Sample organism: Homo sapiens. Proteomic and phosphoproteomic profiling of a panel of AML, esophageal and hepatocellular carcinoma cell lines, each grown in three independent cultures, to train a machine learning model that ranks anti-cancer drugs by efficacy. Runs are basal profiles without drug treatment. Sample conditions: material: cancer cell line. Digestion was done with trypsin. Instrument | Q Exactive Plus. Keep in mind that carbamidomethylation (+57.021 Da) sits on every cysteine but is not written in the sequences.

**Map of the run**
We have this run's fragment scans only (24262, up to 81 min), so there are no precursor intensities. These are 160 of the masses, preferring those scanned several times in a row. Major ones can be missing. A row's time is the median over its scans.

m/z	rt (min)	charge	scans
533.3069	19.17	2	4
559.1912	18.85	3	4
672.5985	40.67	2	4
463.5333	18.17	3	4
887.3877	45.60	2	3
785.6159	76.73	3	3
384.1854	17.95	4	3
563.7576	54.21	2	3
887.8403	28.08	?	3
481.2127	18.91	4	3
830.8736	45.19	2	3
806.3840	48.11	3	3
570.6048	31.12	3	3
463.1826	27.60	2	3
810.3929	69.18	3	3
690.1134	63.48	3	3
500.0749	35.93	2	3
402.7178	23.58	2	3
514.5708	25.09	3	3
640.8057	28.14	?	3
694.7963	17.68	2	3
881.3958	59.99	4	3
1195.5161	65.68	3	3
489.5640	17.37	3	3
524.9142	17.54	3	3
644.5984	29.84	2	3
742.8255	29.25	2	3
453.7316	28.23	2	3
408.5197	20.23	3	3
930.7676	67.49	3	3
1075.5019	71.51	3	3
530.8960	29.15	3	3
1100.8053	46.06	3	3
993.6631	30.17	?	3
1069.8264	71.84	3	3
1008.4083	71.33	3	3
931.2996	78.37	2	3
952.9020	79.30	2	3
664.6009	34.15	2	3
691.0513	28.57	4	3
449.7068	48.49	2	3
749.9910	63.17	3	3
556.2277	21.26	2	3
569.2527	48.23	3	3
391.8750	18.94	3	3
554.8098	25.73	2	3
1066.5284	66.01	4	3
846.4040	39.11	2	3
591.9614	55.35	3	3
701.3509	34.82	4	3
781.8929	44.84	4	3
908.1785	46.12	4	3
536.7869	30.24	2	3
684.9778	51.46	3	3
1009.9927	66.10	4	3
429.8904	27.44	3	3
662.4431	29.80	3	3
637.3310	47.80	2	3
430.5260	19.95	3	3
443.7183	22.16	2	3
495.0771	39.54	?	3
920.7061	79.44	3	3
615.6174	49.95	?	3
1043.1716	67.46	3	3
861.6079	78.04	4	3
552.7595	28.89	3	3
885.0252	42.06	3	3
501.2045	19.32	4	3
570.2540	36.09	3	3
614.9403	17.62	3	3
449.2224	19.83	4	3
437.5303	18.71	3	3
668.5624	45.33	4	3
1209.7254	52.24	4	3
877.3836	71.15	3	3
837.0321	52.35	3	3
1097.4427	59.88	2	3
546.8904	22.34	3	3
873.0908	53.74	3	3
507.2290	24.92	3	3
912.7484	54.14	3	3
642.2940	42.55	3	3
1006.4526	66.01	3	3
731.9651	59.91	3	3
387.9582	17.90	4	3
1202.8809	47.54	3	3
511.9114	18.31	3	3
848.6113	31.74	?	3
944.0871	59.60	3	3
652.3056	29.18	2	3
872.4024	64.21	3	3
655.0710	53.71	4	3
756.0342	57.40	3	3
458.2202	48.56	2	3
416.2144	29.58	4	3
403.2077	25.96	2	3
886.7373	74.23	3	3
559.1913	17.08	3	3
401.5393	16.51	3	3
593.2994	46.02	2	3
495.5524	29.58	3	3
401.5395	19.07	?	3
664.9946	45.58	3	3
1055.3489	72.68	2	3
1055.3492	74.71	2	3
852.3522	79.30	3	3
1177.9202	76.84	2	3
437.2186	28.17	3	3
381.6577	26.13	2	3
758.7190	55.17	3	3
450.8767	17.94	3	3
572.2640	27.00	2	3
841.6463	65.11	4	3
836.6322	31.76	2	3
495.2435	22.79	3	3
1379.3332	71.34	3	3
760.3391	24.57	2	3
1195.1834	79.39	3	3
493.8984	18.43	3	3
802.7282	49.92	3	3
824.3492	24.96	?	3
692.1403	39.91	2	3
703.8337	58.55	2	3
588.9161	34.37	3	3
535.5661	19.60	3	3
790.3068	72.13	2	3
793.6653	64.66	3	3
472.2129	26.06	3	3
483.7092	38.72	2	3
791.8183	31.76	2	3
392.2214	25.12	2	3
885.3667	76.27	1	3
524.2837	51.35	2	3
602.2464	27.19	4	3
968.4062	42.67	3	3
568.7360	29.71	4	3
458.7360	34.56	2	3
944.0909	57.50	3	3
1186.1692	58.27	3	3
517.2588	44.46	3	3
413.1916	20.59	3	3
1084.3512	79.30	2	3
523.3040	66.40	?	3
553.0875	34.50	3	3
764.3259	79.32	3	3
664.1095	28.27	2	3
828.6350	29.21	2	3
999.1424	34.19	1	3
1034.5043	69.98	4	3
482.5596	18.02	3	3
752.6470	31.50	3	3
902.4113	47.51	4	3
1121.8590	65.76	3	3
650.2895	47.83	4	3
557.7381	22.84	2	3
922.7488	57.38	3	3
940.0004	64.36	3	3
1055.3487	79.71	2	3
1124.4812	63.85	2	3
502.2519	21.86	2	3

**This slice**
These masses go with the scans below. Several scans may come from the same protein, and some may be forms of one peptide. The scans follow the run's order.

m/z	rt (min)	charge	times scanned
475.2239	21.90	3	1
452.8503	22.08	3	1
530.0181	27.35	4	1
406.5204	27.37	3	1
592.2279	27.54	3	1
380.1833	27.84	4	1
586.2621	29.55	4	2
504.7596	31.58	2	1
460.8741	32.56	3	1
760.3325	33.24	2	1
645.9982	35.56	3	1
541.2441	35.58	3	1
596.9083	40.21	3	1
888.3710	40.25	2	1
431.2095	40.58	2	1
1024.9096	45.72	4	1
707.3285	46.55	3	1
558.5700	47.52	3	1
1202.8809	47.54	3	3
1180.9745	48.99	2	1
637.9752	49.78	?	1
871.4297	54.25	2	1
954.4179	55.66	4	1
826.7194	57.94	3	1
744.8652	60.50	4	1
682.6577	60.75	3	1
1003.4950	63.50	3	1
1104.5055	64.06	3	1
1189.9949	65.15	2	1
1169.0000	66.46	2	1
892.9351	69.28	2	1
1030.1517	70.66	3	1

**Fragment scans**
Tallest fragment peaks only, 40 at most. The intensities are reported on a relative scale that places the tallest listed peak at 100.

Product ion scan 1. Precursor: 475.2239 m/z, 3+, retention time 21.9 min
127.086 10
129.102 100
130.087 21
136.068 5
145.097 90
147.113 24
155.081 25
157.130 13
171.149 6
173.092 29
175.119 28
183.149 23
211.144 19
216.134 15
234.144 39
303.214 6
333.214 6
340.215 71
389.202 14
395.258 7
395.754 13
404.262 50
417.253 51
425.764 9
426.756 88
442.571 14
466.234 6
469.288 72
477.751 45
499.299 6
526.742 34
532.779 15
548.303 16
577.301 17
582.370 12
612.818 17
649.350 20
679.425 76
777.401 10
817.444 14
Top candidate: TAAQHS[Phospho]VTGSAVSK
Probability: 0.98
From: Phosphatidylinositol-binding clathrin assembly protein (PICALM, Q13492)
Peak labels: 147.113 y1 | 234.144 y2 | 333.214 y3 | 548.303 y6 | 649.350 y7 | 526.742 y10^2 | 173.092 b2 | 129.102 y1-H2O | 130.087 y1-NH3 | 817.444 y9-H3PO4 | 477.751 y10-H3PO4^2 | 577.301 y12-H3PO4^2 | 612.818 y13-H3PO4^2 | 155.081 b2-H2O | 145.097 a2 | 216.134 a3

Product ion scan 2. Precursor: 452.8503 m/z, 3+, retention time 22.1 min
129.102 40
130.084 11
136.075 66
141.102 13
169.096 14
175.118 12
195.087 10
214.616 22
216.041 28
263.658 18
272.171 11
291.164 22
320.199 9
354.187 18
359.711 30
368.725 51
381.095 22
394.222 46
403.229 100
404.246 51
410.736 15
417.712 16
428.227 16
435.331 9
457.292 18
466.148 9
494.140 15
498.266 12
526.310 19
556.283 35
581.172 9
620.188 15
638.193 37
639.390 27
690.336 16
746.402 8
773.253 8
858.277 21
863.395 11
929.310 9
Top candidate: [Acetyl]-AY[Phospho]HSGYGAHGSK
Probability: 0.99
From: Protein YIF1A (YIF1A, O95070)
Peak labels: 291.164 y3 | 428.227 y4 | 214.616 y4^2 | 556.283 y6 | 863.395 y9 | 494.140 b3 | 581.172 b4 | 638.193 b5 | 858.277 b7 | 929.310 b8 | 129.102 y1-H2O | 130.084 y1-NH3 | 620.188 b5-H2O | 466.148 a3 | 136.075 immonium Y | 216.041 immonium Y(ph)

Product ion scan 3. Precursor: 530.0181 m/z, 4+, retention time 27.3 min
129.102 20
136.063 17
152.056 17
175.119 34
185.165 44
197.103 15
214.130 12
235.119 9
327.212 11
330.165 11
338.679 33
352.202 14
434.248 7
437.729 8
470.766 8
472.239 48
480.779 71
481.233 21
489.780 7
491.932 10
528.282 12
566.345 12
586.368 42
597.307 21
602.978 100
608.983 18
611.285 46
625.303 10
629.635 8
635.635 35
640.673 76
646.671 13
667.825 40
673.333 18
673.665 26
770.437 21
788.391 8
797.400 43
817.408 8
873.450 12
Top candidate: unidentified

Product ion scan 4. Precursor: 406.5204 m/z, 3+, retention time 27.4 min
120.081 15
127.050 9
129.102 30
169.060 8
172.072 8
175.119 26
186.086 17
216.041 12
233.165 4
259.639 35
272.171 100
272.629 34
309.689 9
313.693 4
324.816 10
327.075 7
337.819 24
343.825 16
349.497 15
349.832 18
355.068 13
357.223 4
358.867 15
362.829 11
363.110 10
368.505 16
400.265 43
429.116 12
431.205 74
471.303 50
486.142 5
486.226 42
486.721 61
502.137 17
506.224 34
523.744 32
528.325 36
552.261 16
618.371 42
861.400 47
Top candidate: GGGGQY[Phospho]FAKPR
Probability: 0.99
From: Heterogeneous nuclear ribonucleoprotein A1 (HNRNPA1, P09651) (or a close relative)
Peak labels: 175.119 y1 | 272.171 y2 | 400.265 y3 | 471.303 y4 | 618.371 y5 | 309.689 y5^2 | 861.400 y6 | 431.205 y6^2 | 523.744 y8^2 | 349.497 y8^3 | 368.505 y9^3 | 172.072 b3 | 486.721 y7-NH3^2 | 186.086 int(GQ) | 429.116 int(GQY[Phospho]) | 120.081 immonium F | 216.041 immonium Y(ph) | 349.832 y8^3 isotope

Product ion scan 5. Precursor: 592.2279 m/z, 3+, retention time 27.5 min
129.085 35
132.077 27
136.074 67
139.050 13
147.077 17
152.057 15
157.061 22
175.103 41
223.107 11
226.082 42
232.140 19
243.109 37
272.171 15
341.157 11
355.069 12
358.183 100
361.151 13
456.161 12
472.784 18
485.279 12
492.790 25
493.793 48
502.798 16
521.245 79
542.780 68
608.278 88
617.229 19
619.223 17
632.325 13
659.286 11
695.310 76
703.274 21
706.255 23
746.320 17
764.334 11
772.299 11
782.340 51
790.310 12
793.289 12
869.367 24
Top candidate: NQGGYGGSSSSSSYGS[Phospho]GR
Probability: 0.90
From: Heterogeneous nuclear ribonucleoprotein A1 (HNRNPA1, P09651) (or a close relative)
Peak labels: 232.140 y2 | 456.161 y4 | 619.223 y5 | 706.255 y6 | 793.289 y7 | 243.109 b2 | 358.183 y4-H3PO4 | 521.245 y5-H3PO4 | 608.278 y6-H3PO4 | 695.310 y7-H3PO4 | 782.340 y8-H3PO4 | 869.367 y9-H3PO4 | 226.082 b2-NH3 | 617.229 b7-NH3 | 703.274 b8-H2O | 790.310 b9-H2O | 136.074 immonium Y

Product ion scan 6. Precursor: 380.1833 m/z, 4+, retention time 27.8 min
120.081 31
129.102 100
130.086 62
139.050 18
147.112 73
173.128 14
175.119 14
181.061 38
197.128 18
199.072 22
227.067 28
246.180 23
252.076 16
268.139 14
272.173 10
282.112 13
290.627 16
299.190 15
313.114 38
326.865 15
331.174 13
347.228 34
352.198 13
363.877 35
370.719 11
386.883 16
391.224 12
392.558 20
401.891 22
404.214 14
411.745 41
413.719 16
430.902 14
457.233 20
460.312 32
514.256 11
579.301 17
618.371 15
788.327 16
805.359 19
Top candidate: EDS[Phospho]QRPGAHLTVK
Probability: 0.99
From: Heterogeneous nuclear ribonucleoprotein A1 (HNRNPA1, P09651) (or a close relative)
Peak labels: 147.112 y1 | 246.180 y2 | 347.228 y3 | 460.312 y4 | 299.190 y5^2 | 411.745 y8^2 | 326.865 y9^3 | 129.102 y1-H2O | 130.086 y1-NH3 | 227.067 b2-H2O | 352.198 int(HLT)

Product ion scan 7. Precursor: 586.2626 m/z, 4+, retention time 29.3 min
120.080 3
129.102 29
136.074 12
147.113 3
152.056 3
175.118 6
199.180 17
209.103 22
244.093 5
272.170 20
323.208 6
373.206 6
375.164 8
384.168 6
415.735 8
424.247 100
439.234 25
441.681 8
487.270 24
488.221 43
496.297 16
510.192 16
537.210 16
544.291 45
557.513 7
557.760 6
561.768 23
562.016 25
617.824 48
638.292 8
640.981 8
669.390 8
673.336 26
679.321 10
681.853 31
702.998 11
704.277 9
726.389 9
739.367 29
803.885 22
Top candidate: HADGEKEDQFNGS[Phospho]PPRPQPR
Probability: 0.99
From: Protein virilizer homolog (VIRMA, Q69YN4)
Peak labels: 175.118 y1 | 272.170 y2 | 424.247 y7^2 | 209.103 b2 | 510.192 b5 | 638.292 b6 | 384.168 b7^2 | 441.681 b8^2 | 415.735 y7-NH3^2 | 487.270 y9-H3PO4^2 | 544.291 y10-H3PO4^2 | 617.824 y11-H3PO4^2 | 681.853 y12-H3PO4^2 | 739.367 y13-H3PO4^2 | 803.885 y14-H3PO4^2 | 375.164 b7-H2O^2 | 561.768 prec-H3PO4^4 | 244.093 int(DQ) | 120.080 immonium F | 562.016 prec-H3PO4^4 isotope

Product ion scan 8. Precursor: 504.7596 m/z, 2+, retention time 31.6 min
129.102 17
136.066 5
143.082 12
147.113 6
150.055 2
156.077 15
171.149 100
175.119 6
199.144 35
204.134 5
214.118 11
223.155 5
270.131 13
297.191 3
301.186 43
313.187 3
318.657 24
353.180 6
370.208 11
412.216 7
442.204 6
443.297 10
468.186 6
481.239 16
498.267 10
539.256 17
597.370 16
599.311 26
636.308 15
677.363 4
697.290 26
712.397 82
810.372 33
Top candidate: VVITQS[Phospho]PGK
Probability: 0.99
From: Transmembrane protein 185A (TMEM185A, Q8NFB2) (or a close relative)
Peak labels: 147.113 y1 | 204.134 y2 | 301.186 y3 | 468.186 y4 | 697.290 y6 | 810.372 y7 | 199.144 b2 | 129.102 y1-H2O | 370.208 y4-H3PO4 | 498.267 y5-H3PO4 | 599.311 y6-H3PO4 | 712.397 y7-H3PO4 | 171.149 a2

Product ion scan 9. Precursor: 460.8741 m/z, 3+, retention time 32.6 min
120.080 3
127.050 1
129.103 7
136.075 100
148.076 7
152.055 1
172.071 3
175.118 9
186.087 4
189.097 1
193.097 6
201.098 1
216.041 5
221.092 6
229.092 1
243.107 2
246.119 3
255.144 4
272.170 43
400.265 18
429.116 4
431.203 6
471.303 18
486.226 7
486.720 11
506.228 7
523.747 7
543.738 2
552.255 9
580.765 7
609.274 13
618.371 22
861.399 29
Compared with scan 4, this peptide measures about 163.06 Da heavier. Shared peaks include that scan's y1, y2, y3, y4, y5, y6, y6^2 and y8^2.
Top candidate: YGGGGQY[Phospho]FAKPR
Probability: 0.99
From: Heterogeneous nuclear ribonucleoprotein A1 (HNRNPA1, P09651)
Peak labels: 175.118 y1 | 272.170 y2 | 400.265 y3 | 471.303 y4 | 618.371 y5 | 861.399 y6 | 431.203 y6^2 | 523.747 y8^2 | 552.255 y9^2 | 580.765 y10^2 | 609.274 y11^2 | 221.092 b2 | 255.144 y2-NH3 | 486.720 y7-NH3^2 | 543.738 y9-NH3^2 | 193.097 a2 | 172.071 int(GGG) | 186.087 int(GQ) | 229.092 int(GGGG) | 243.107 int(GGQ) | 429.116 int(GQY[Phospho]) | 120.080 immonium F | 136.075 immonium Y | 216.041 immonium Y(ph)

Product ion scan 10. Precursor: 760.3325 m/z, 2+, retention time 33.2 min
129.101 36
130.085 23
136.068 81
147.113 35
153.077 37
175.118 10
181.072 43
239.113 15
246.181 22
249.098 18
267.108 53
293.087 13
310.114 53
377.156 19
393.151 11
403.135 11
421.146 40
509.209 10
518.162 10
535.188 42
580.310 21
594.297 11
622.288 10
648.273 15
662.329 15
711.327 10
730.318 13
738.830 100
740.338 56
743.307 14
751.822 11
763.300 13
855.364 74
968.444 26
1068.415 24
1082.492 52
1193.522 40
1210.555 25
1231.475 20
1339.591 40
Top candidate: [Carbamyl]-HEQNIDCGGGYVK
Probability: 0.85
From: Calreticulin (CALR, P27797)
Peak labels: 147.113 y1 | 246.181 y2 | 580.310 y6 | 740.338 y7 | 855.364 y8 | 968.444 y9 | 1082.492 y10 | 1210.555 y11 | 1339.591 y12 | 181.072 b1 | 310.114 b2 | 129.101 y1-H2O | 130.085 y1-NH3 | 1193.522 y11-NH3 | 421.146 b3-NH3 | 535.188 b4-NH3 | 648.273 b5-NH3 | 763.300 b6-NH3 | 153.077 a1 | 751.822 prec-NH3^2

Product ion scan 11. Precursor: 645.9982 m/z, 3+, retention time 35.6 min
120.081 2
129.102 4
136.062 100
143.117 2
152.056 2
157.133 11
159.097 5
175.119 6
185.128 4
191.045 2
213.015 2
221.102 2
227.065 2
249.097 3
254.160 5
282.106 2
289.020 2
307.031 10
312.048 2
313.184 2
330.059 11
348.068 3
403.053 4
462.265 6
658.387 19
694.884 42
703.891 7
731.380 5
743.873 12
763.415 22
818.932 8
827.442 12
Top candidate: ALQHPRPVPDS[Phospho]PVSVTR
Probability: 0.90
From: Solute carrier family 26 member 6 (SLC26A6, Q9BXS9)
Peak labels: 175.119 y1 | 462.265 y4 | 658.387 y6 | 743.873 y13^2 | 185.128 b2 | 313.184 b3 | 694.884 y13-H3PO4^2 | 763.415 y14-H3PO4^2 | 827.442 y15-H3PO4^2 | 157.133 a2 | 254.160 int(PR)

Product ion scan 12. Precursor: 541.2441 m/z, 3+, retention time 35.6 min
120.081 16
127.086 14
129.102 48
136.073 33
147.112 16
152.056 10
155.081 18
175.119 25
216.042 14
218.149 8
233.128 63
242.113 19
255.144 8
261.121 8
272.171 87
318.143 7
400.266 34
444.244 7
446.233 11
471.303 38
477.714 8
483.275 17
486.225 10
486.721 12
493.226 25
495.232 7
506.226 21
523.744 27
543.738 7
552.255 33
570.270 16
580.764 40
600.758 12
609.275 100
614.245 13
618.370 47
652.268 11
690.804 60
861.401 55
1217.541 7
Against scan 9, this peptide measures about 241.11 Da heavier. The peaks in common include scan 9's y3, y4, y5, y6, y8^2, y9^2, y10^2 and y11^2.
Top candidate: SGPYGGGGQY[Phospho]FAKPR
Probability: 0.99
From: Heterogeneous nuclear ribonucleoprotein A1 (HNRNPA1, P09651)
Peak labels: 175.119 y1 | 272.171 y2 | 400.266 y3 | 471.303 y4 | 618.370 y5 | 861.401 y6 | 495.232 y7^2 | 523.744 y8^2 | 552.255 y9^2 | 580.764 y10^2 | 1217.541 y11 | 609.275 y11^2 | 690.804 y12^2 | 493.226 y13^3 | 242.113 b3 | 255.144 y2-NH3 | 486.721 y7-NH3^2 | 543.738 y9-NH3^2 | 600.758 y11-NH3^2 | 127.086 int(GP-CO) | 155.081 int(GP) | 233.128 int(PY-CO) | 261.121 int(PY) | 318.143 int(GPY) | 120.081 immonium F | 136.073 immonium Y | 216.042 immonium Y(ph)

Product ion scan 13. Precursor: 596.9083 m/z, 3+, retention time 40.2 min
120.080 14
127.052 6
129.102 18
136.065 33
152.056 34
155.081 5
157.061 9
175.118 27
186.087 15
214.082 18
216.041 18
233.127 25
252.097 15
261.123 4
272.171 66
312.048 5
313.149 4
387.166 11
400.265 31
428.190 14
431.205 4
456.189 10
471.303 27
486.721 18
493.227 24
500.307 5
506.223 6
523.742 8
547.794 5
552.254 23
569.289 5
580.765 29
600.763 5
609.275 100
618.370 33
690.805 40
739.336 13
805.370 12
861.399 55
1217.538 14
Against scan 12, the neutral mass is about 166.99 Da heavier. Recurring here: scan 12's y6, y8^2, y9^2, y10^2, y11, y11^2, y12^2 and y13^3.
Top candidate: SS[Phospho]GPYGGGGQY[Phospho]FAKPR
Probability: 0.65
Alternative assignments: S[Phospho]SGPYGGGGQY[Phospho]FAKPR (prob. 0.35)
From: Heterogeneous nuclear ribonucleoprotein A1 (HNRNPA1, P09651)
Peak labels under the best match: 175.118 y1 | 272.171 y2 | 400.265 y3 | 471.303 y4 | 618.370 y5 | 861.399 y6 | 431.205 y6^2 | 523.742 y8^2 | 552.254 y9^2 | 580.765 y10^2 | 1217.538 y11 | 609.275 y11^2 | 690.805 y12^2 | 739.336 y13^2 | 493.227 y13^3 | 486.721 y7-NH3^2 | 600.763 y11-NH3^2 | 157.061 b2-H3PO4 | 214.082 b3-H3PO4 | 155.081 int(GP) | 186.087 int(GQ) | 233.127 int(PY-CO) | 261.123 int(PY) | 120.080 immonium F | 216.041 immonium Y(ph)

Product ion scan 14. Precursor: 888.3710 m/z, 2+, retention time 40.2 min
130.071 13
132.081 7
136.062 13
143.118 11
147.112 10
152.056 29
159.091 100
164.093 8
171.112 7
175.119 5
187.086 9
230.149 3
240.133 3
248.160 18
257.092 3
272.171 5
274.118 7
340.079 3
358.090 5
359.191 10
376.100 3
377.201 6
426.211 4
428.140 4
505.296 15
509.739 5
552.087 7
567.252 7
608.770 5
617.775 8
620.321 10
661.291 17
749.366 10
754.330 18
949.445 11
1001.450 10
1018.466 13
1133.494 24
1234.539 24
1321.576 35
Top candidate: GLWSTDS[Phospho]AEEDKETK
Probability: 0.99
From: M-phase phosphoprotein 8 (MPHOSPH8, Q99549)
Peak labels: 147.112 y1 | 248.160 y2 | 377.201 y3 | 505.296 y4 | 620.321 y5 | 749.366 y6 | 949.445 y8 | 171.112 b2 | 230.149 y2-H2O | 359.191 y3-H2O | 1018.466 y9-H3PO4 | 509.739 y9-H3PO4^2 | 1133.494 y10-H3PO4 | 567.252 y10-H3PO4^2 | 1234.539 y11-H3PO4 | 617.775 y11-H3PO4^2 | 1321.576 y12-H3PO4 | 661.291 y12-H3PO4^2 | 754.330 y13-H3PO4^2 | 426.211 b4-H2O | 143.118 a2 | 274.118 int(WS) | 159.091 immonium W

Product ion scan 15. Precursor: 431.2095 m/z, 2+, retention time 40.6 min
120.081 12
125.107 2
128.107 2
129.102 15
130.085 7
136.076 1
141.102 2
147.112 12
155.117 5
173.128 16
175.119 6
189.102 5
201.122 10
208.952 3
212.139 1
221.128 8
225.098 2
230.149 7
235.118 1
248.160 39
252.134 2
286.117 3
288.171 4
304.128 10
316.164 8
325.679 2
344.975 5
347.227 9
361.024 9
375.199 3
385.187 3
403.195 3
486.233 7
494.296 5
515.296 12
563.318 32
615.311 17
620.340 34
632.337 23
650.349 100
Top candidate: LSS[Phospho]FVTK
Probability: 0.98
From: Multifunctional protein CAD (CAD, P27708) (or a close relative)
Peak labels: 147.112 y1 | 248.160 y2 | 347.227 y3 | 494.296 y4 | 201.122 b2 | 129.102 y1-H2O | 130.085 y1-NH3 | 230.149 y2-H2O | 563.318 y5-H3PO4 | 650.349 y6-H3PO4 | 325.679 y6-H3PO4^2 | 173.128 a2 | 120.081 immonium F

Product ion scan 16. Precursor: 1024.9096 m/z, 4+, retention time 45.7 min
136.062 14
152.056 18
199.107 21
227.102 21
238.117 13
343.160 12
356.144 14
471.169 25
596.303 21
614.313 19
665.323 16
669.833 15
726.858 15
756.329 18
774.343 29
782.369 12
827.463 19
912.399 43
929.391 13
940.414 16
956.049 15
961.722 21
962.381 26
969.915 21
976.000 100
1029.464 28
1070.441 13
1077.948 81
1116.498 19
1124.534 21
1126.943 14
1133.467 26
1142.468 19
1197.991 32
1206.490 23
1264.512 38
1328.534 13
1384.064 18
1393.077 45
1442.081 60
Top candidate: TGPTSGLCPSASPEEDEESEDY[Phospho]QNS[Phospho]ASIHQWRESR
Probability: 0.35
Alternative assignments: TGPTSGLCPSASPEEDEESEDY[Phospho]QNSASIHQWRES[Phospho]R (prob. 0.25); TGPTSGLCPSASPEEDEESEDY[Phospho]QNSAS[Phospho]IHQWRESR (prob. 0.20)
From: Linker for activation of T-cells family member 2 (LAT2, Q9GZY6)
Peak labels under the best match: 1126.943 y17^2 | 614.313 b7 | 774.343 b8 | 1029.464 b11 | 1116.498 b12 | 669.833 y11-H3PO4^2 | 726.858 y12-H3PO4^2 | 912.399 y14-H3PO4^2 | 969.915 y15-H3PO4^2 | 1077.948 y17-H3PO4^2 | 1142.468 y18-H3PO4^2 | 1264.512 y20-H3PO4^2 | 1442.081 y23-H3PO4^2 | 238.117 b3-H2O | 596.303 b7-H2O | 756.329 b8-H2O | 940.414 b10-H2O | 199.107 int(PT) | 227.102 int(PE) | 343.160 int(GPTS) | 356.144 int(PEE) | 471.169 int(PEED)

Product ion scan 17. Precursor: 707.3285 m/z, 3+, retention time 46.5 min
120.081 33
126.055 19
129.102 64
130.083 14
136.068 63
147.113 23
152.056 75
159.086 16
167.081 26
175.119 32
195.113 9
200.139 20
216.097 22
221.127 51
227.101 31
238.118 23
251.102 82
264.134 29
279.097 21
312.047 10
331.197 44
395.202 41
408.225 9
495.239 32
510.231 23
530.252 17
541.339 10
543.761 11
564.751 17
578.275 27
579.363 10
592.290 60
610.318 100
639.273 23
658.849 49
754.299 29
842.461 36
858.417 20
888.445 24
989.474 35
Top candidate: S[Phospho]PAVATSTAAPPPPSS[Phospho]PLPSK
Probability: 0.65
Alternative assignments: S[Phospho]PAVATSTAAPPPPS[Phospho]SPLPSK (prob. 0.20)
From: Ubiquitin-associated protein 2-like (UBAP2L, Q14157)
Peak labels under the best match: 147.113 y1 | 331.197 y3 | 541.339 y5 | 989.474 y9 | 495.239 y9^2 | 543.761 y10^2 | 592.290 y11^2 | 129.102 y1-H2O | 167.081 b2-H3PO4 | 238.118 b3-H3PO4 | 408.225 b5-H3PO4

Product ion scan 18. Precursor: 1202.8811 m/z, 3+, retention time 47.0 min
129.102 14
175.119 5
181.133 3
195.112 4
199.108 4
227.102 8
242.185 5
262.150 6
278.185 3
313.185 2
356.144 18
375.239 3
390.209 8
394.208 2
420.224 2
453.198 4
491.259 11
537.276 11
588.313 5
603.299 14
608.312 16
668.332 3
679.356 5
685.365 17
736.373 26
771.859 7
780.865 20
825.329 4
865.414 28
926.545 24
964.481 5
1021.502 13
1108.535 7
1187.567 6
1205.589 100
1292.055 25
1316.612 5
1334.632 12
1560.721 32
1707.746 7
Top candidate: KLPPPPPQAPPEEENES[Phospho]EPEEPSGVEGAAFQSR
Probability: 0.99
From: Lysine-specific histone demethylase 1A (KDM1A, O60341)
Peak labels: 175.119 y1 | 262.150 y2 | 390.209 y3 | 537.276 y4 | 608.312 y5 | 679.356 y6 | 736.373 y7 | 865.414 y8 | 964.481 y9 | 1021.502 y10 | 1108.535 y11 | 1205.589 y12 | 603.299 y12^2 | 1334.632 y13 | 1560.721 y15 | 780.865 y15^2 | 242.185 b2 | 926.545 b9 | 1187.567 y12-H2O | 1316.612 y13-H2O | 771.859 y15-H2O^2 | 1292.055 y24-H3PO4^2 | 1707.746 b32-H2O^2 | 195.112 int(PP) | 199.108 int(PE-CO) | 227.102 int(PE) | 356.144 int(PEE) | 394.208 int(PPQA) | 420.224 int(PPPQ) | 453.198 int(PPEE) | 491.259 int(PPPQA) | 588.313 int(PPPPQA)

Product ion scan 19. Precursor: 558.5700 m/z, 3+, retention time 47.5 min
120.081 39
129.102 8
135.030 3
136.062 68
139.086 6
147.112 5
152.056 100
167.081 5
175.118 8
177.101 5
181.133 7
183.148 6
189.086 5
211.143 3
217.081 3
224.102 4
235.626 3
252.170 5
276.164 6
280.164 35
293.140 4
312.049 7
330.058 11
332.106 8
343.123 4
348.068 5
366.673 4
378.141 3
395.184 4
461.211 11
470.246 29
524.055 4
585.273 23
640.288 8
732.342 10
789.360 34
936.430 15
Top candidate: S[Phospho]PISN[Deamidated]GTFGFDGHTR
Probability: 0.90
From: Sodium-dependent phosphate transporter 2 (SLC20A2, Q08357)
Peak labels: 175.118 y1 | 276.164 y2 | 470.246 y4 | 235.626 y4^2 | 585.273 y5 | 293.140 y5^2 | 732.342 y6 | 366.673 y6^2 | 789.360 y7 | 395.184 y7^2 | 936.430 y8 | 378.141 b3 | 167.081 b2-H3PO4 | 280.164 b3-H3PO4 | 640.288 b7-H3PO4 | 183.148 int(PI-CO) | 211.143 int(PI) | 120.081 immonium F

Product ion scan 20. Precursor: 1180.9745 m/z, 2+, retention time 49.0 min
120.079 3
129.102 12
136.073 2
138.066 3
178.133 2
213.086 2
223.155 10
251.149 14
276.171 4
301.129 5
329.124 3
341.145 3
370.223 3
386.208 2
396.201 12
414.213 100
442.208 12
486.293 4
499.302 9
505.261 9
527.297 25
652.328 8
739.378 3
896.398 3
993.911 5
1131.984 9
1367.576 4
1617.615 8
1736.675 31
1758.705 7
Top candidate: IYHLPDAES[Phospho]DEDEDFKEQT
Probability: 0.90
From: Septin-2 (SEPTIN2, Q15019)
Peak labels: 505.261 y4 | 652.328 y5 | 896.398 y7 | 414.213 b3 | 527.297 b4 | 739.378 b6 | 1736.675 y15-H3PO4 | 993.911 y17-H3PO4^2 | 396.201 b3-H2O | 1367.576 b12-H3PO4 | 1758.705 b15-H3PO4 | 499.302 a4 | 1131.984 prec-H3PO4^2 | 213.086 int(PD) | 223.155 int(HL-CO) | 251.149 int(HL) | 276.171 int(FK) | 301.129 int(YH) | 120.079 immonium F

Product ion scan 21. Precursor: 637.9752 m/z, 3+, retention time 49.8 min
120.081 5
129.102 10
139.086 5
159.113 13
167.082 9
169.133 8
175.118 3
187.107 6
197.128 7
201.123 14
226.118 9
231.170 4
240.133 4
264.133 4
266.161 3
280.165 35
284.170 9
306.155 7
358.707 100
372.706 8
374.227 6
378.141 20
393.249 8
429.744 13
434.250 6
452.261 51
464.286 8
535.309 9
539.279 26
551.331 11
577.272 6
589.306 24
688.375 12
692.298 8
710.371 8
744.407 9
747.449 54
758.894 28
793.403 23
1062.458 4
Top candidate: S[Phospho]PLLAGGS[Phospho]PPQPVVPAHK
Probability: 0.99
From: Nucleoporin NUP35 (NUP35, Q8NFH5)
Peak labels: 284.170 y2 | 452.261 y4 | 551.331 y5 | 747.449 y7 | 374.227 y7^2 | 535.309 y10^2 | 378.141 b3 | 129.102 y1-H2O | 266.161 y2-H2O | 434.250 y4-H2O | 429.744 y8-NH3^2 | 167.082 b2-H3PO4 | 280.165 b3-H3PO4 | 393.249 b4-H3PO4 | 464.286 b5-H3PO4 | 169.133 int(PV-CO) | 197.128 int(PV) | 226.118 int(PQ) | 306.155 int(PAH)

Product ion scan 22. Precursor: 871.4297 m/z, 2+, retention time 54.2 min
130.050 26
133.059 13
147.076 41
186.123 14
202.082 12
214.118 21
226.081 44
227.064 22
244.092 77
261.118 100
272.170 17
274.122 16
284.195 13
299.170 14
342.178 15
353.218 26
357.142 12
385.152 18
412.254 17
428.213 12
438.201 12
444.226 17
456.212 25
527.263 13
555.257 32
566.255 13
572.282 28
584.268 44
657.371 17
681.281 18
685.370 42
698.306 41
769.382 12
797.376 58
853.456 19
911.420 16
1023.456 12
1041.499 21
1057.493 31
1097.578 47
Top candidate: LGLQCLPSDGVQNVNQ
Probability: 0.90
From: Reduced folate transporter (SLC19A1, P41440)
Peak labels: 147.076 y1 | 261.118 y2 | 1057.493 y10 | 284.195 b3 | 412.254 b4 | 572.282 b5 | 685.370 b6 | 1041.499 b10 | 130.050 y1-NH3 | 244.092 y2-NH3 | 342.178 y3-H2O | 555.257 b5-NH3 | 657.371 a6 | 186.123 int(NV-CO) | 214.118 int(NV) | 274.122 int(CL) | 299.170 int(GLQ) | 357.142 int(PSDG) | 584.268 int(PSDGVQ)

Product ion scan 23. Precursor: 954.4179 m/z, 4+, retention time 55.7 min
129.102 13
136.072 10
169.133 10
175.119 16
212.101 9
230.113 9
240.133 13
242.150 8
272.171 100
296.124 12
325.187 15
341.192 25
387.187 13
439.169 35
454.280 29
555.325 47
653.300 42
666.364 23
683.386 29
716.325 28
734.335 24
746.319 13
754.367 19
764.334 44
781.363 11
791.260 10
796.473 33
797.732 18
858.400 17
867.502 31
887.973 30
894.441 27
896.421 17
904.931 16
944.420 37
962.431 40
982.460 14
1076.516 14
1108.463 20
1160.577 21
Top candidate: EKEPSYPMPVQETQAPES[Phospho]PGENSEQALQTLS[Phospho]PR
Probability: 0.80
Alternative assignments: EKEPSYPMPVQETQAPESPGENS[Phospho]EQALQTLS[Phospho]PR (prob. 0.10)
From: Mitochondrial antiviral-signaling protein (MAVS, Q7Z434)
Peak labels under the best match: 175.119 y1 | 272.171 y2 | 439.169 y3 | 653.300 y5 | 781.363 y6 | 894.441 y7 | 387.187 b3 | 734.335 b6 | 962.431 b8 | 858.400 b15^2 | 341.192 y3-H3PO4 | 454.280 y4-H3PO4 | 555.325 y5-H3PO4 | 683.386 y6-H3PO4 | 764.334 y6-NH3 | 796.473 y7-H3PO4 | 867.502 y8-H3PO4 | 1076.516 y9-NH3 | 240.133 b2-H2O | 716.325 b6-H2O | 944.420 b8-H2O | 212.101 int(TQ-H2O) | 230.113 int(TQ) | 242.150 int(LQ) | 325.187 int(PVQ)

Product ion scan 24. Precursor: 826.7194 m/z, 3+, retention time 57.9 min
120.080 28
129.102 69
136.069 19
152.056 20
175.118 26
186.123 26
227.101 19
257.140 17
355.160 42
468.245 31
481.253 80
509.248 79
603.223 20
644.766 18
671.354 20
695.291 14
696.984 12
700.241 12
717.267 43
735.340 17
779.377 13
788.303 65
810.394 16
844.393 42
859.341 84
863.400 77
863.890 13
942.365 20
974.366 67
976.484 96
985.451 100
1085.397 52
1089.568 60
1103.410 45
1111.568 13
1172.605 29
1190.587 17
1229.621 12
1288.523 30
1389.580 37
Top candidate: [Gln->pyro-Glu]-QLFHPEQLITGKEDAANNY[Phospho]AR
Probability: 0.99
From: Tubulin alpha-1B chain (TUBA1B, P68363) (or a close relative)
Peak labels: 175.118 y1 | 603.223 y4 | 717.267 y5 | 788.303 y6 | 859.341 y7 | 974.366 y8 | 1103.410 y9 | 1288.523 y11 | 644.766 y11^2 | 1389.580 y12 | 695.291 y12^2 | 985.451 y17^2 | 509.248 b4 | 735.340 b6 | 863.400 b7 | 976.484 b8 | 1089.568 b9 | 810.394 b14^2 | 700.241 y5-NH3 | 1085.397 y9-H2O | 863.890 y15-NH3^2 | 355.160 b3-NH3 | 1172.605 b10-H2O | 1229.621 b11-H2O | 481.253 a4 | 186.123 int(GK) | 227.101 int(PE) | 468.245 int(PEQL) | 120.080 immonium F

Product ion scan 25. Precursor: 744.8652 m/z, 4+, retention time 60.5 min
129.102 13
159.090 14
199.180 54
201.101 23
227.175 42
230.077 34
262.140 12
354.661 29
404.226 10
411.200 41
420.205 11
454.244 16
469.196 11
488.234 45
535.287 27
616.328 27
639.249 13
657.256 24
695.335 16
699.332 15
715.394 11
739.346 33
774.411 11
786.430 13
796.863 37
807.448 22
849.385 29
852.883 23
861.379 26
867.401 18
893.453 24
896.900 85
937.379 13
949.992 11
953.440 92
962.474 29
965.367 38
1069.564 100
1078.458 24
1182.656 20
Top candidate: FHDTSS[Phospho]PLLISGTSAAELPWAVKPEDK
Probability: 0.65
Alternative assignments: FHDTS[Phospho]SPLLISGTSAAELPWAVKPEDK (prob. 0.15); FHDT[Phospho]SSPLLISGTSAAELPWAVKPEDK (prob. 0.10)
From: Epidermal growth factor receptor substrate 15 (EPS15, P42566)
Peak labels under the best match: 262.140 y2 | 488.234 y4 | 616.328 y5 | 715.394 y6 | 786.430 y7 | 1069.564 y9 | 535.287 y9^2 | 1182.656 y10 | 893.453 y17^2 | 949.992 y18^2 | 965.367 b8 | 1078.458 b9 | 129.102 y1-H2O | 657.256 b6-H3PO4 | 867.401 b8-H3PO4 | 937.379 a8 | 454.244 int(PWAV) | 159.090 immonium W

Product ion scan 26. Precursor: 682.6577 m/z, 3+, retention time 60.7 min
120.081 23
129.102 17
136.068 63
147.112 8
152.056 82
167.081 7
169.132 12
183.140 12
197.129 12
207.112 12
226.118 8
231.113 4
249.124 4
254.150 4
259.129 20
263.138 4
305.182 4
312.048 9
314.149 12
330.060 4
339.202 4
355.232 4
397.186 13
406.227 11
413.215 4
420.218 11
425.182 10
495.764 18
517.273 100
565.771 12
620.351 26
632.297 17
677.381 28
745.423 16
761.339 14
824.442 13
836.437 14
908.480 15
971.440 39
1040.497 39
Top candidate: DKLLQFYPS[Phospho]LEDPASSR
Probability: 0.90
From: Linker for activation of T-cells family member 2 (LAT2, Q9GZY6)
Peak labels: 420.218 y4 | 517.273 y5 | 632.297 y6 | 761.339 y7 | 745.423 b6 | 908.480 b7 | 1040.497 y10-H3PO4 | 226.118 b2-H2O | 339.202 b3-H2O | 355.232 int(LLQ) | 120.081 immonium F

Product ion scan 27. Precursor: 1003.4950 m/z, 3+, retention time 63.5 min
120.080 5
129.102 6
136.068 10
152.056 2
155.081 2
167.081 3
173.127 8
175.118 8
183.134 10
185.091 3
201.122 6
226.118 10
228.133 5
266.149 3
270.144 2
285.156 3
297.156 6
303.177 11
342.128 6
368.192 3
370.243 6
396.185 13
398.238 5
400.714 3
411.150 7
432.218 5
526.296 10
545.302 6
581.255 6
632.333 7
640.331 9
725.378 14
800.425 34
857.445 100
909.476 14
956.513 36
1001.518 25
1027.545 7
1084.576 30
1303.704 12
Top candidate: GLGGLQPAQSPPLSPEDS[Phospho]LGAVGPASLEQR
Probability: 0.70
Alternative assignments: GLGGLQPAQSPPLS[Phospho]PEDSLGAVGPASLEQR (prob. 0.25)
From: Reduced folate transporter (SLC19A1, P41440)
Peak labels under the best match: 175.118 y1 | 303.177 y2 | 432.218 y3 | 545.302 y4 | 632.333 y5 | 800.425 y7 | 400.714 y7^2 | 857.445 y8 | 956.513 y9 | 1027.545 y10 | 1084.576 y11 | 228.133 b3 | 285.156 b4 | 398.238 b5 | 526.296 b6 | 909.476 b10 | 1303.704 b14 | 1001.518 y20-H3PO4^2 | 370.243 a5 | 155.081 int(GP) | 167.081 int(SP-H2O) | 173.127 int(LS-CO) | 185.091 int(SP) | 201.122 int(LS) | 226.118 int(QP) | 297.156 int(QPA) | 342.128 int(PED)

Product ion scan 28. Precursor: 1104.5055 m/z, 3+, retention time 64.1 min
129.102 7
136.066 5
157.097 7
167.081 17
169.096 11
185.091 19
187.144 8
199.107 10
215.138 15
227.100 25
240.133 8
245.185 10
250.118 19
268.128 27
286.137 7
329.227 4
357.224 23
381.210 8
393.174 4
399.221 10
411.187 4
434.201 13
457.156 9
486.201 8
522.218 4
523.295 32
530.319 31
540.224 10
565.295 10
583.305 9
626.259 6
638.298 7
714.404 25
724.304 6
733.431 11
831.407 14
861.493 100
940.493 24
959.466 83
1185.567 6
Top candidate: SRIPS[Phospho]PLQPEMQGTPDDEPSEPEPSPSTLI
Probability: 0.90
From: Protein lin-37 homolog (LIN37, Q96GY3)
Peak labels: 245.185 y2 | 530.319 y5 | 714.404 y7 | 940.493 y9 | 357.224 b3 | 831.407 b7 | 959.466 b8 | 1185.567 b10 | 523.295 b5-H3PO4 | 733.431 b7-H3PO4 | 861.493 b8-H3PO4 | 329.227 a3 | 157.097 int(PS-CO) | 167.081 int(PS-H2O) | 185.091 int(PS) | 187.144 int(TL-CO) | 199.107 int(TP) | 215.138 int(TL) | 227.100 int(PE) | 268.128 int(PST-H2O) | 286.137 int(PST) | 399.221 int(PSTL) | 411.187 int(PSEP) | 457.156 int(PDDE) | 486.201 int(QPEM) | 540.224 int(PSEPE) | 565.295 int(PLQPE) | 583.305 int(PSPSTL)

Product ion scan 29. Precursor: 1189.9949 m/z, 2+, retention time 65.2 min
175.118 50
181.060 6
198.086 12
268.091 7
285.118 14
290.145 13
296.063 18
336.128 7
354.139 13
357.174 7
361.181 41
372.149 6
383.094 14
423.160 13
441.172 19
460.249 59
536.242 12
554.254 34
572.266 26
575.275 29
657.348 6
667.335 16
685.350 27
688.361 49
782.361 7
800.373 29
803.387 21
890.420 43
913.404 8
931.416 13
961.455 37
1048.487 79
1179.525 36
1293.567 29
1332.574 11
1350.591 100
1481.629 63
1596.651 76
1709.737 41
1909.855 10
Top candidate: S[Phospho]QSSSLLDMGNMSASDLDVADR
Probability: 0.90
Alternative assignments: SQS[Phospho]SSLLDMGNMSASDLDVADR (prob. 0.10)
From: Isoform 2 of Exocyst complex component 1 (EXOC1, Q9NV70-2) (or a close relative)
Peak labels under the best match: 175.118 y1 | 290.145 y2 | 361.181 y3 | 460.249 y4 | 575.275 y5 | 688.361 y6 | 803.387 y7 | 890.420 y8 | 961.455 y9 | 1048.487 y10 | 1179.525 y11 | 1293.567 y12 | 1350.591 y13 | 1481.629 y14 | 1596.651 y15 | 1709.737 y16 | 1909.855 y18 | 296.063 b2 | 383.094 b3 | 1332.574 y13-H2O | 198.086 b2-H3PO4 | 285.118 b3-H3PO4 | 372.149 b4-H3PO4 | 572.266 b6-H3PO4 | 685.350 b7-H3PO4 | 800.373 b8-H3PO4 | 931.416 b9-H3PO4

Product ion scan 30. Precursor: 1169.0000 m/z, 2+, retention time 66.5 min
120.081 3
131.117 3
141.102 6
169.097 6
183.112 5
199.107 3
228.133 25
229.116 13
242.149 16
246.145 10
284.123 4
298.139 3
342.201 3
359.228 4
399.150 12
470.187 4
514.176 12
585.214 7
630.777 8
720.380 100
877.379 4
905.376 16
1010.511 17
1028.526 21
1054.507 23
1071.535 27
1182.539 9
Top candidate: APEGDDFLSLHAES[Phospho]DGEGALQV
Probability: 0.85
Alternative assignments: APEGDDFLS[Phospho]LHAESDGEGALQV (prob. 0.05)
From: Splicing factor, arginine/serine-rich 19 (SCAF1, Q9H7N4)
Peak labels under the best match: 246.145 y2 | 359.228 y3 | 169.097 b2 | 298.139 b3 | 470.187 b5 | 585.214 b6 | 1182.539 b11 | 228.133 y2-H2O | 229.116 y2-NH3 | 342.201 y3-NH3 | 905.376 b18-H3PO4^2 | 141.102 a2 | 242.149 int(GAL) | 284.123 int(PEG) | 399.150 int(PEGD) | 514.176 int(PEGDD) | 120.081 immonium F

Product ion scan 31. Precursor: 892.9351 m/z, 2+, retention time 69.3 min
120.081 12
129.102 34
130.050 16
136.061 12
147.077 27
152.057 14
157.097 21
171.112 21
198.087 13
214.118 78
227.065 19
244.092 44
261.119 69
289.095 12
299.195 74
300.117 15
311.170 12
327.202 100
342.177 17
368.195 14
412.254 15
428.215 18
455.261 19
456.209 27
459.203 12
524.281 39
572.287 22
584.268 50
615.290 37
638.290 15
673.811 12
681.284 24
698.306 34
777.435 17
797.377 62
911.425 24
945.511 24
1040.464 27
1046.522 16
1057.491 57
Relative to scan 22, this peptide measures about 43.01 Da heavier. Shared peaks include that scan's y1, y2 and y10. Moved by the same mass: that scan's b3 to 327.202, b4 to 455.261, b5 to 615.290.
Top candidate: [Carbamyl]-LGLQCLPSDGVQNVNQ
Probability: 0.90
From: Reduced folate transporter (SLC19A1, P41440)
Peak labels: 147.077 y1 | 261.119 y2 | 1057.491 y10 | 157.097 b1 | 214.118 b2 | 327.202 b3 | 455.261 b4 | 615.290 b5 | 130.050 y1-NH3 | 244.092 y2-NH3 | 342.177 y3-H2O | 1040.464 y10-NH3 | 129.102 a1 | 171.112 int(GL) | 289.095 int(QC) | 300.117 int(PSD) | 456.209 int(PSDGV) | 459.203 int(GLQC) | 584.268 int(PSDGVQ)

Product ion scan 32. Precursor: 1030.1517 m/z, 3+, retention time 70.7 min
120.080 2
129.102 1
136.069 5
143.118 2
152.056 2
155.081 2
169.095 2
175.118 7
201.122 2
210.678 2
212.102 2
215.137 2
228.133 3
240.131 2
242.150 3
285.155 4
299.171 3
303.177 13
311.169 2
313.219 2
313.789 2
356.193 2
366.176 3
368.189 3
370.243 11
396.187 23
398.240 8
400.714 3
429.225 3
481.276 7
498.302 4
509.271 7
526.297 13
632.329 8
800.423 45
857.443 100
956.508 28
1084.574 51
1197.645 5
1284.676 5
Top candidate: GLGGLQPAQS[Phospho]PPLS[Phospho]PEDSLGAVGPASLEQR
Probability: 0.85
From: Reduced folate transporter (SLC19A1, P41440)
Peak labels: 175.118 y1 | 303.177 y2 | 632.329 y5 | 800.423 y7 | 400.714 y7^2 | 857.443 y8 | 429.225 y8^2 | 956.508 y9 | 1084.574 y11 | 1197.645 y12 | 1284.676 y13 | 228.133 b3 | 285.155 b4 | 398.240 b5 | 526.297 b6 | 509.271 b6-NH3 | 143.118 a2 | 370.243 a5 | 498.302 a6 | 155.081 int(GP) | 169.095 int(PA) | 201.122 int(SL) | 242.150 int(LQ) | 299.171 int(GLQ) | 356.193 int(GGLQ)

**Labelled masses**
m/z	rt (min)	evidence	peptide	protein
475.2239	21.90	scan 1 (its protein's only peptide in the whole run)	TAAQHS[Phospho]VTGSAVSK	PICALM (rests on one peptide)
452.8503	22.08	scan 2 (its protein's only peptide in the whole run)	[Acetyl]-AY[Phospho]HSGYGAHGSK	YIF1A (rests on one peptide)
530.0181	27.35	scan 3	unassigned	-
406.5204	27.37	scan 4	GGGGQY[Phospho]FAKPR	HNRNPA1 (or a close relative)
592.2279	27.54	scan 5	NQGGYGGSSSSSSYGS[Phospho]GR	HNRNPA1 (or a close relative)
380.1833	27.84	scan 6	EDS[Phospho]QRPGAHLTVK	HNRNPA1 (or a close relative)
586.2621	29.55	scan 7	HADGEKEDQFNGS[Phospho]PPRPQPR	VIRMA
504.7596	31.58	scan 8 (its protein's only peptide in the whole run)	VVITQS[Phospho]PGK	TMEM185A (or a close relative) (rests on one peptide)
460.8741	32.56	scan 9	YGGGGQY[Phospho]FAKPR	HNRNPA1
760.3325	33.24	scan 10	[Carbamyl]-HEQNIDCGGGYVK	CALR
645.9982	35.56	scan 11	ALQHPRPVPDS[Phospho]PVSVTR	SLC26A6
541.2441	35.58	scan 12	SGPYGGGGQY[Phospho]FAKPR	HNRNPA1
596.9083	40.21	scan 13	SS[Phospho]GPYGGGGQY[Phospho]FAKPR (site uncertain)	HNRNPA1
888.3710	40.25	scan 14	GLWSTDS[Phospho]AEEDKETK	MPHOSPH8
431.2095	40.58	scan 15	LSS[Phospho]FVTK	CAD (or a close relative)
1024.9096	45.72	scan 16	TGPTSGLCPSASPEEDEESEDY[Phospho]QNS[Phospho]ASIHQWRESR (site uncertain)	LAT2
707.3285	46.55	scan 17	S[Phospho]PAVATSTAAPPPPSS[Phospho]PLPSK (site uncertain)	UBAP2L
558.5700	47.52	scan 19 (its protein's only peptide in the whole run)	S[Phospho]PISN[Deamidated]GTFGFDGHTR	SLC20A2 (rests on one peptide)
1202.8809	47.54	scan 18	KLPPPPPQAPPEEENES[Phospho]EPEEPSGVEGAAFQSR	KDM1A
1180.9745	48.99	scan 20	IYHLPDAES[Phospho]DEDEDFKEQT	SEPTIN2
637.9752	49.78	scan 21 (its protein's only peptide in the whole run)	S[Phospho]PLLAGGS[Phospho]PPQPVVPAHK	NUP35 (rests on one peptide)
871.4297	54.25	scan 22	LGLQCLPSDGVQNVNQ	SLC19A1
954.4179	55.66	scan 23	EKEPSYPMPVQETQAPES[Phospho]PGENSEQALQTLS[Phospho]PR (site uncertain)	MAVS
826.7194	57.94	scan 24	[Gln->pyro-Glu]-QLFHPEQLITGKEDAANNY[Phospho]AR	TUBA1B (or a close relative)
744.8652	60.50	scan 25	FHDTSS[Phospho]PLLISGTSAAELPWAVKPEDK (site uncertain)	EPS15
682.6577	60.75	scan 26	DKLLQFYPS[Phospho]LEDPASSR	LAT2
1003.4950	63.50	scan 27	GLGGLQPAQSPPLSPEDS[Phospho]LGAVGPASLEQR (site uncertain)	SLC19A1
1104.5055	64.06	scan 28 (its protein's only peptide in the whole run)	SRIPS[Phospho]PLQPEMQGTPDDEPSEPEPSPSTLI	LIN37 (rests on one peptide)
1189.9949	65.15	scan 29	S[Phospho]QSSSLLDMGNMSASDLDVADR (site uncertain)	EXOC1 (or a close relative)
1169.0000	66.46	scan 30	APEGDDFLSLHAES[Phospho]DGEGALQV (site uncertain)	SCAF1
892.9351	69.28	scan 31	[Carbamyl]-LGLQCLPSDGVQNVNQ	SLC19A1
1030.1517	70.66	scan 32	GLGGLQPAQS[Phospho]PPLS[Phospho]PEDSLGAVGPASLEQR	SLC19A1

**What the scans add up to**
- Scans 4, 5, 6, 9, 12 and 13: 6 peptides of Heterogeneous nuclear ribonucleoprotein A1 (HNRNPA1, P09651). These scans cover residues 93-105 and 337-370 of its 372 residues. 3 of the peptides could also come from a close relative.
- Scans 16 and 26: 2 peptides of Linker for activation of T-cells family member 2 (LAT2, Q9GZY6). These scans cover residues 78-94 and 172-206 of its 243 residues.
- Scans 22, 27, 31 and 32: 2 peptides of Reduced folate transporter (SLC19A1, P41440). These scans cover residues 490-519 and 576-591 of its 591 residues.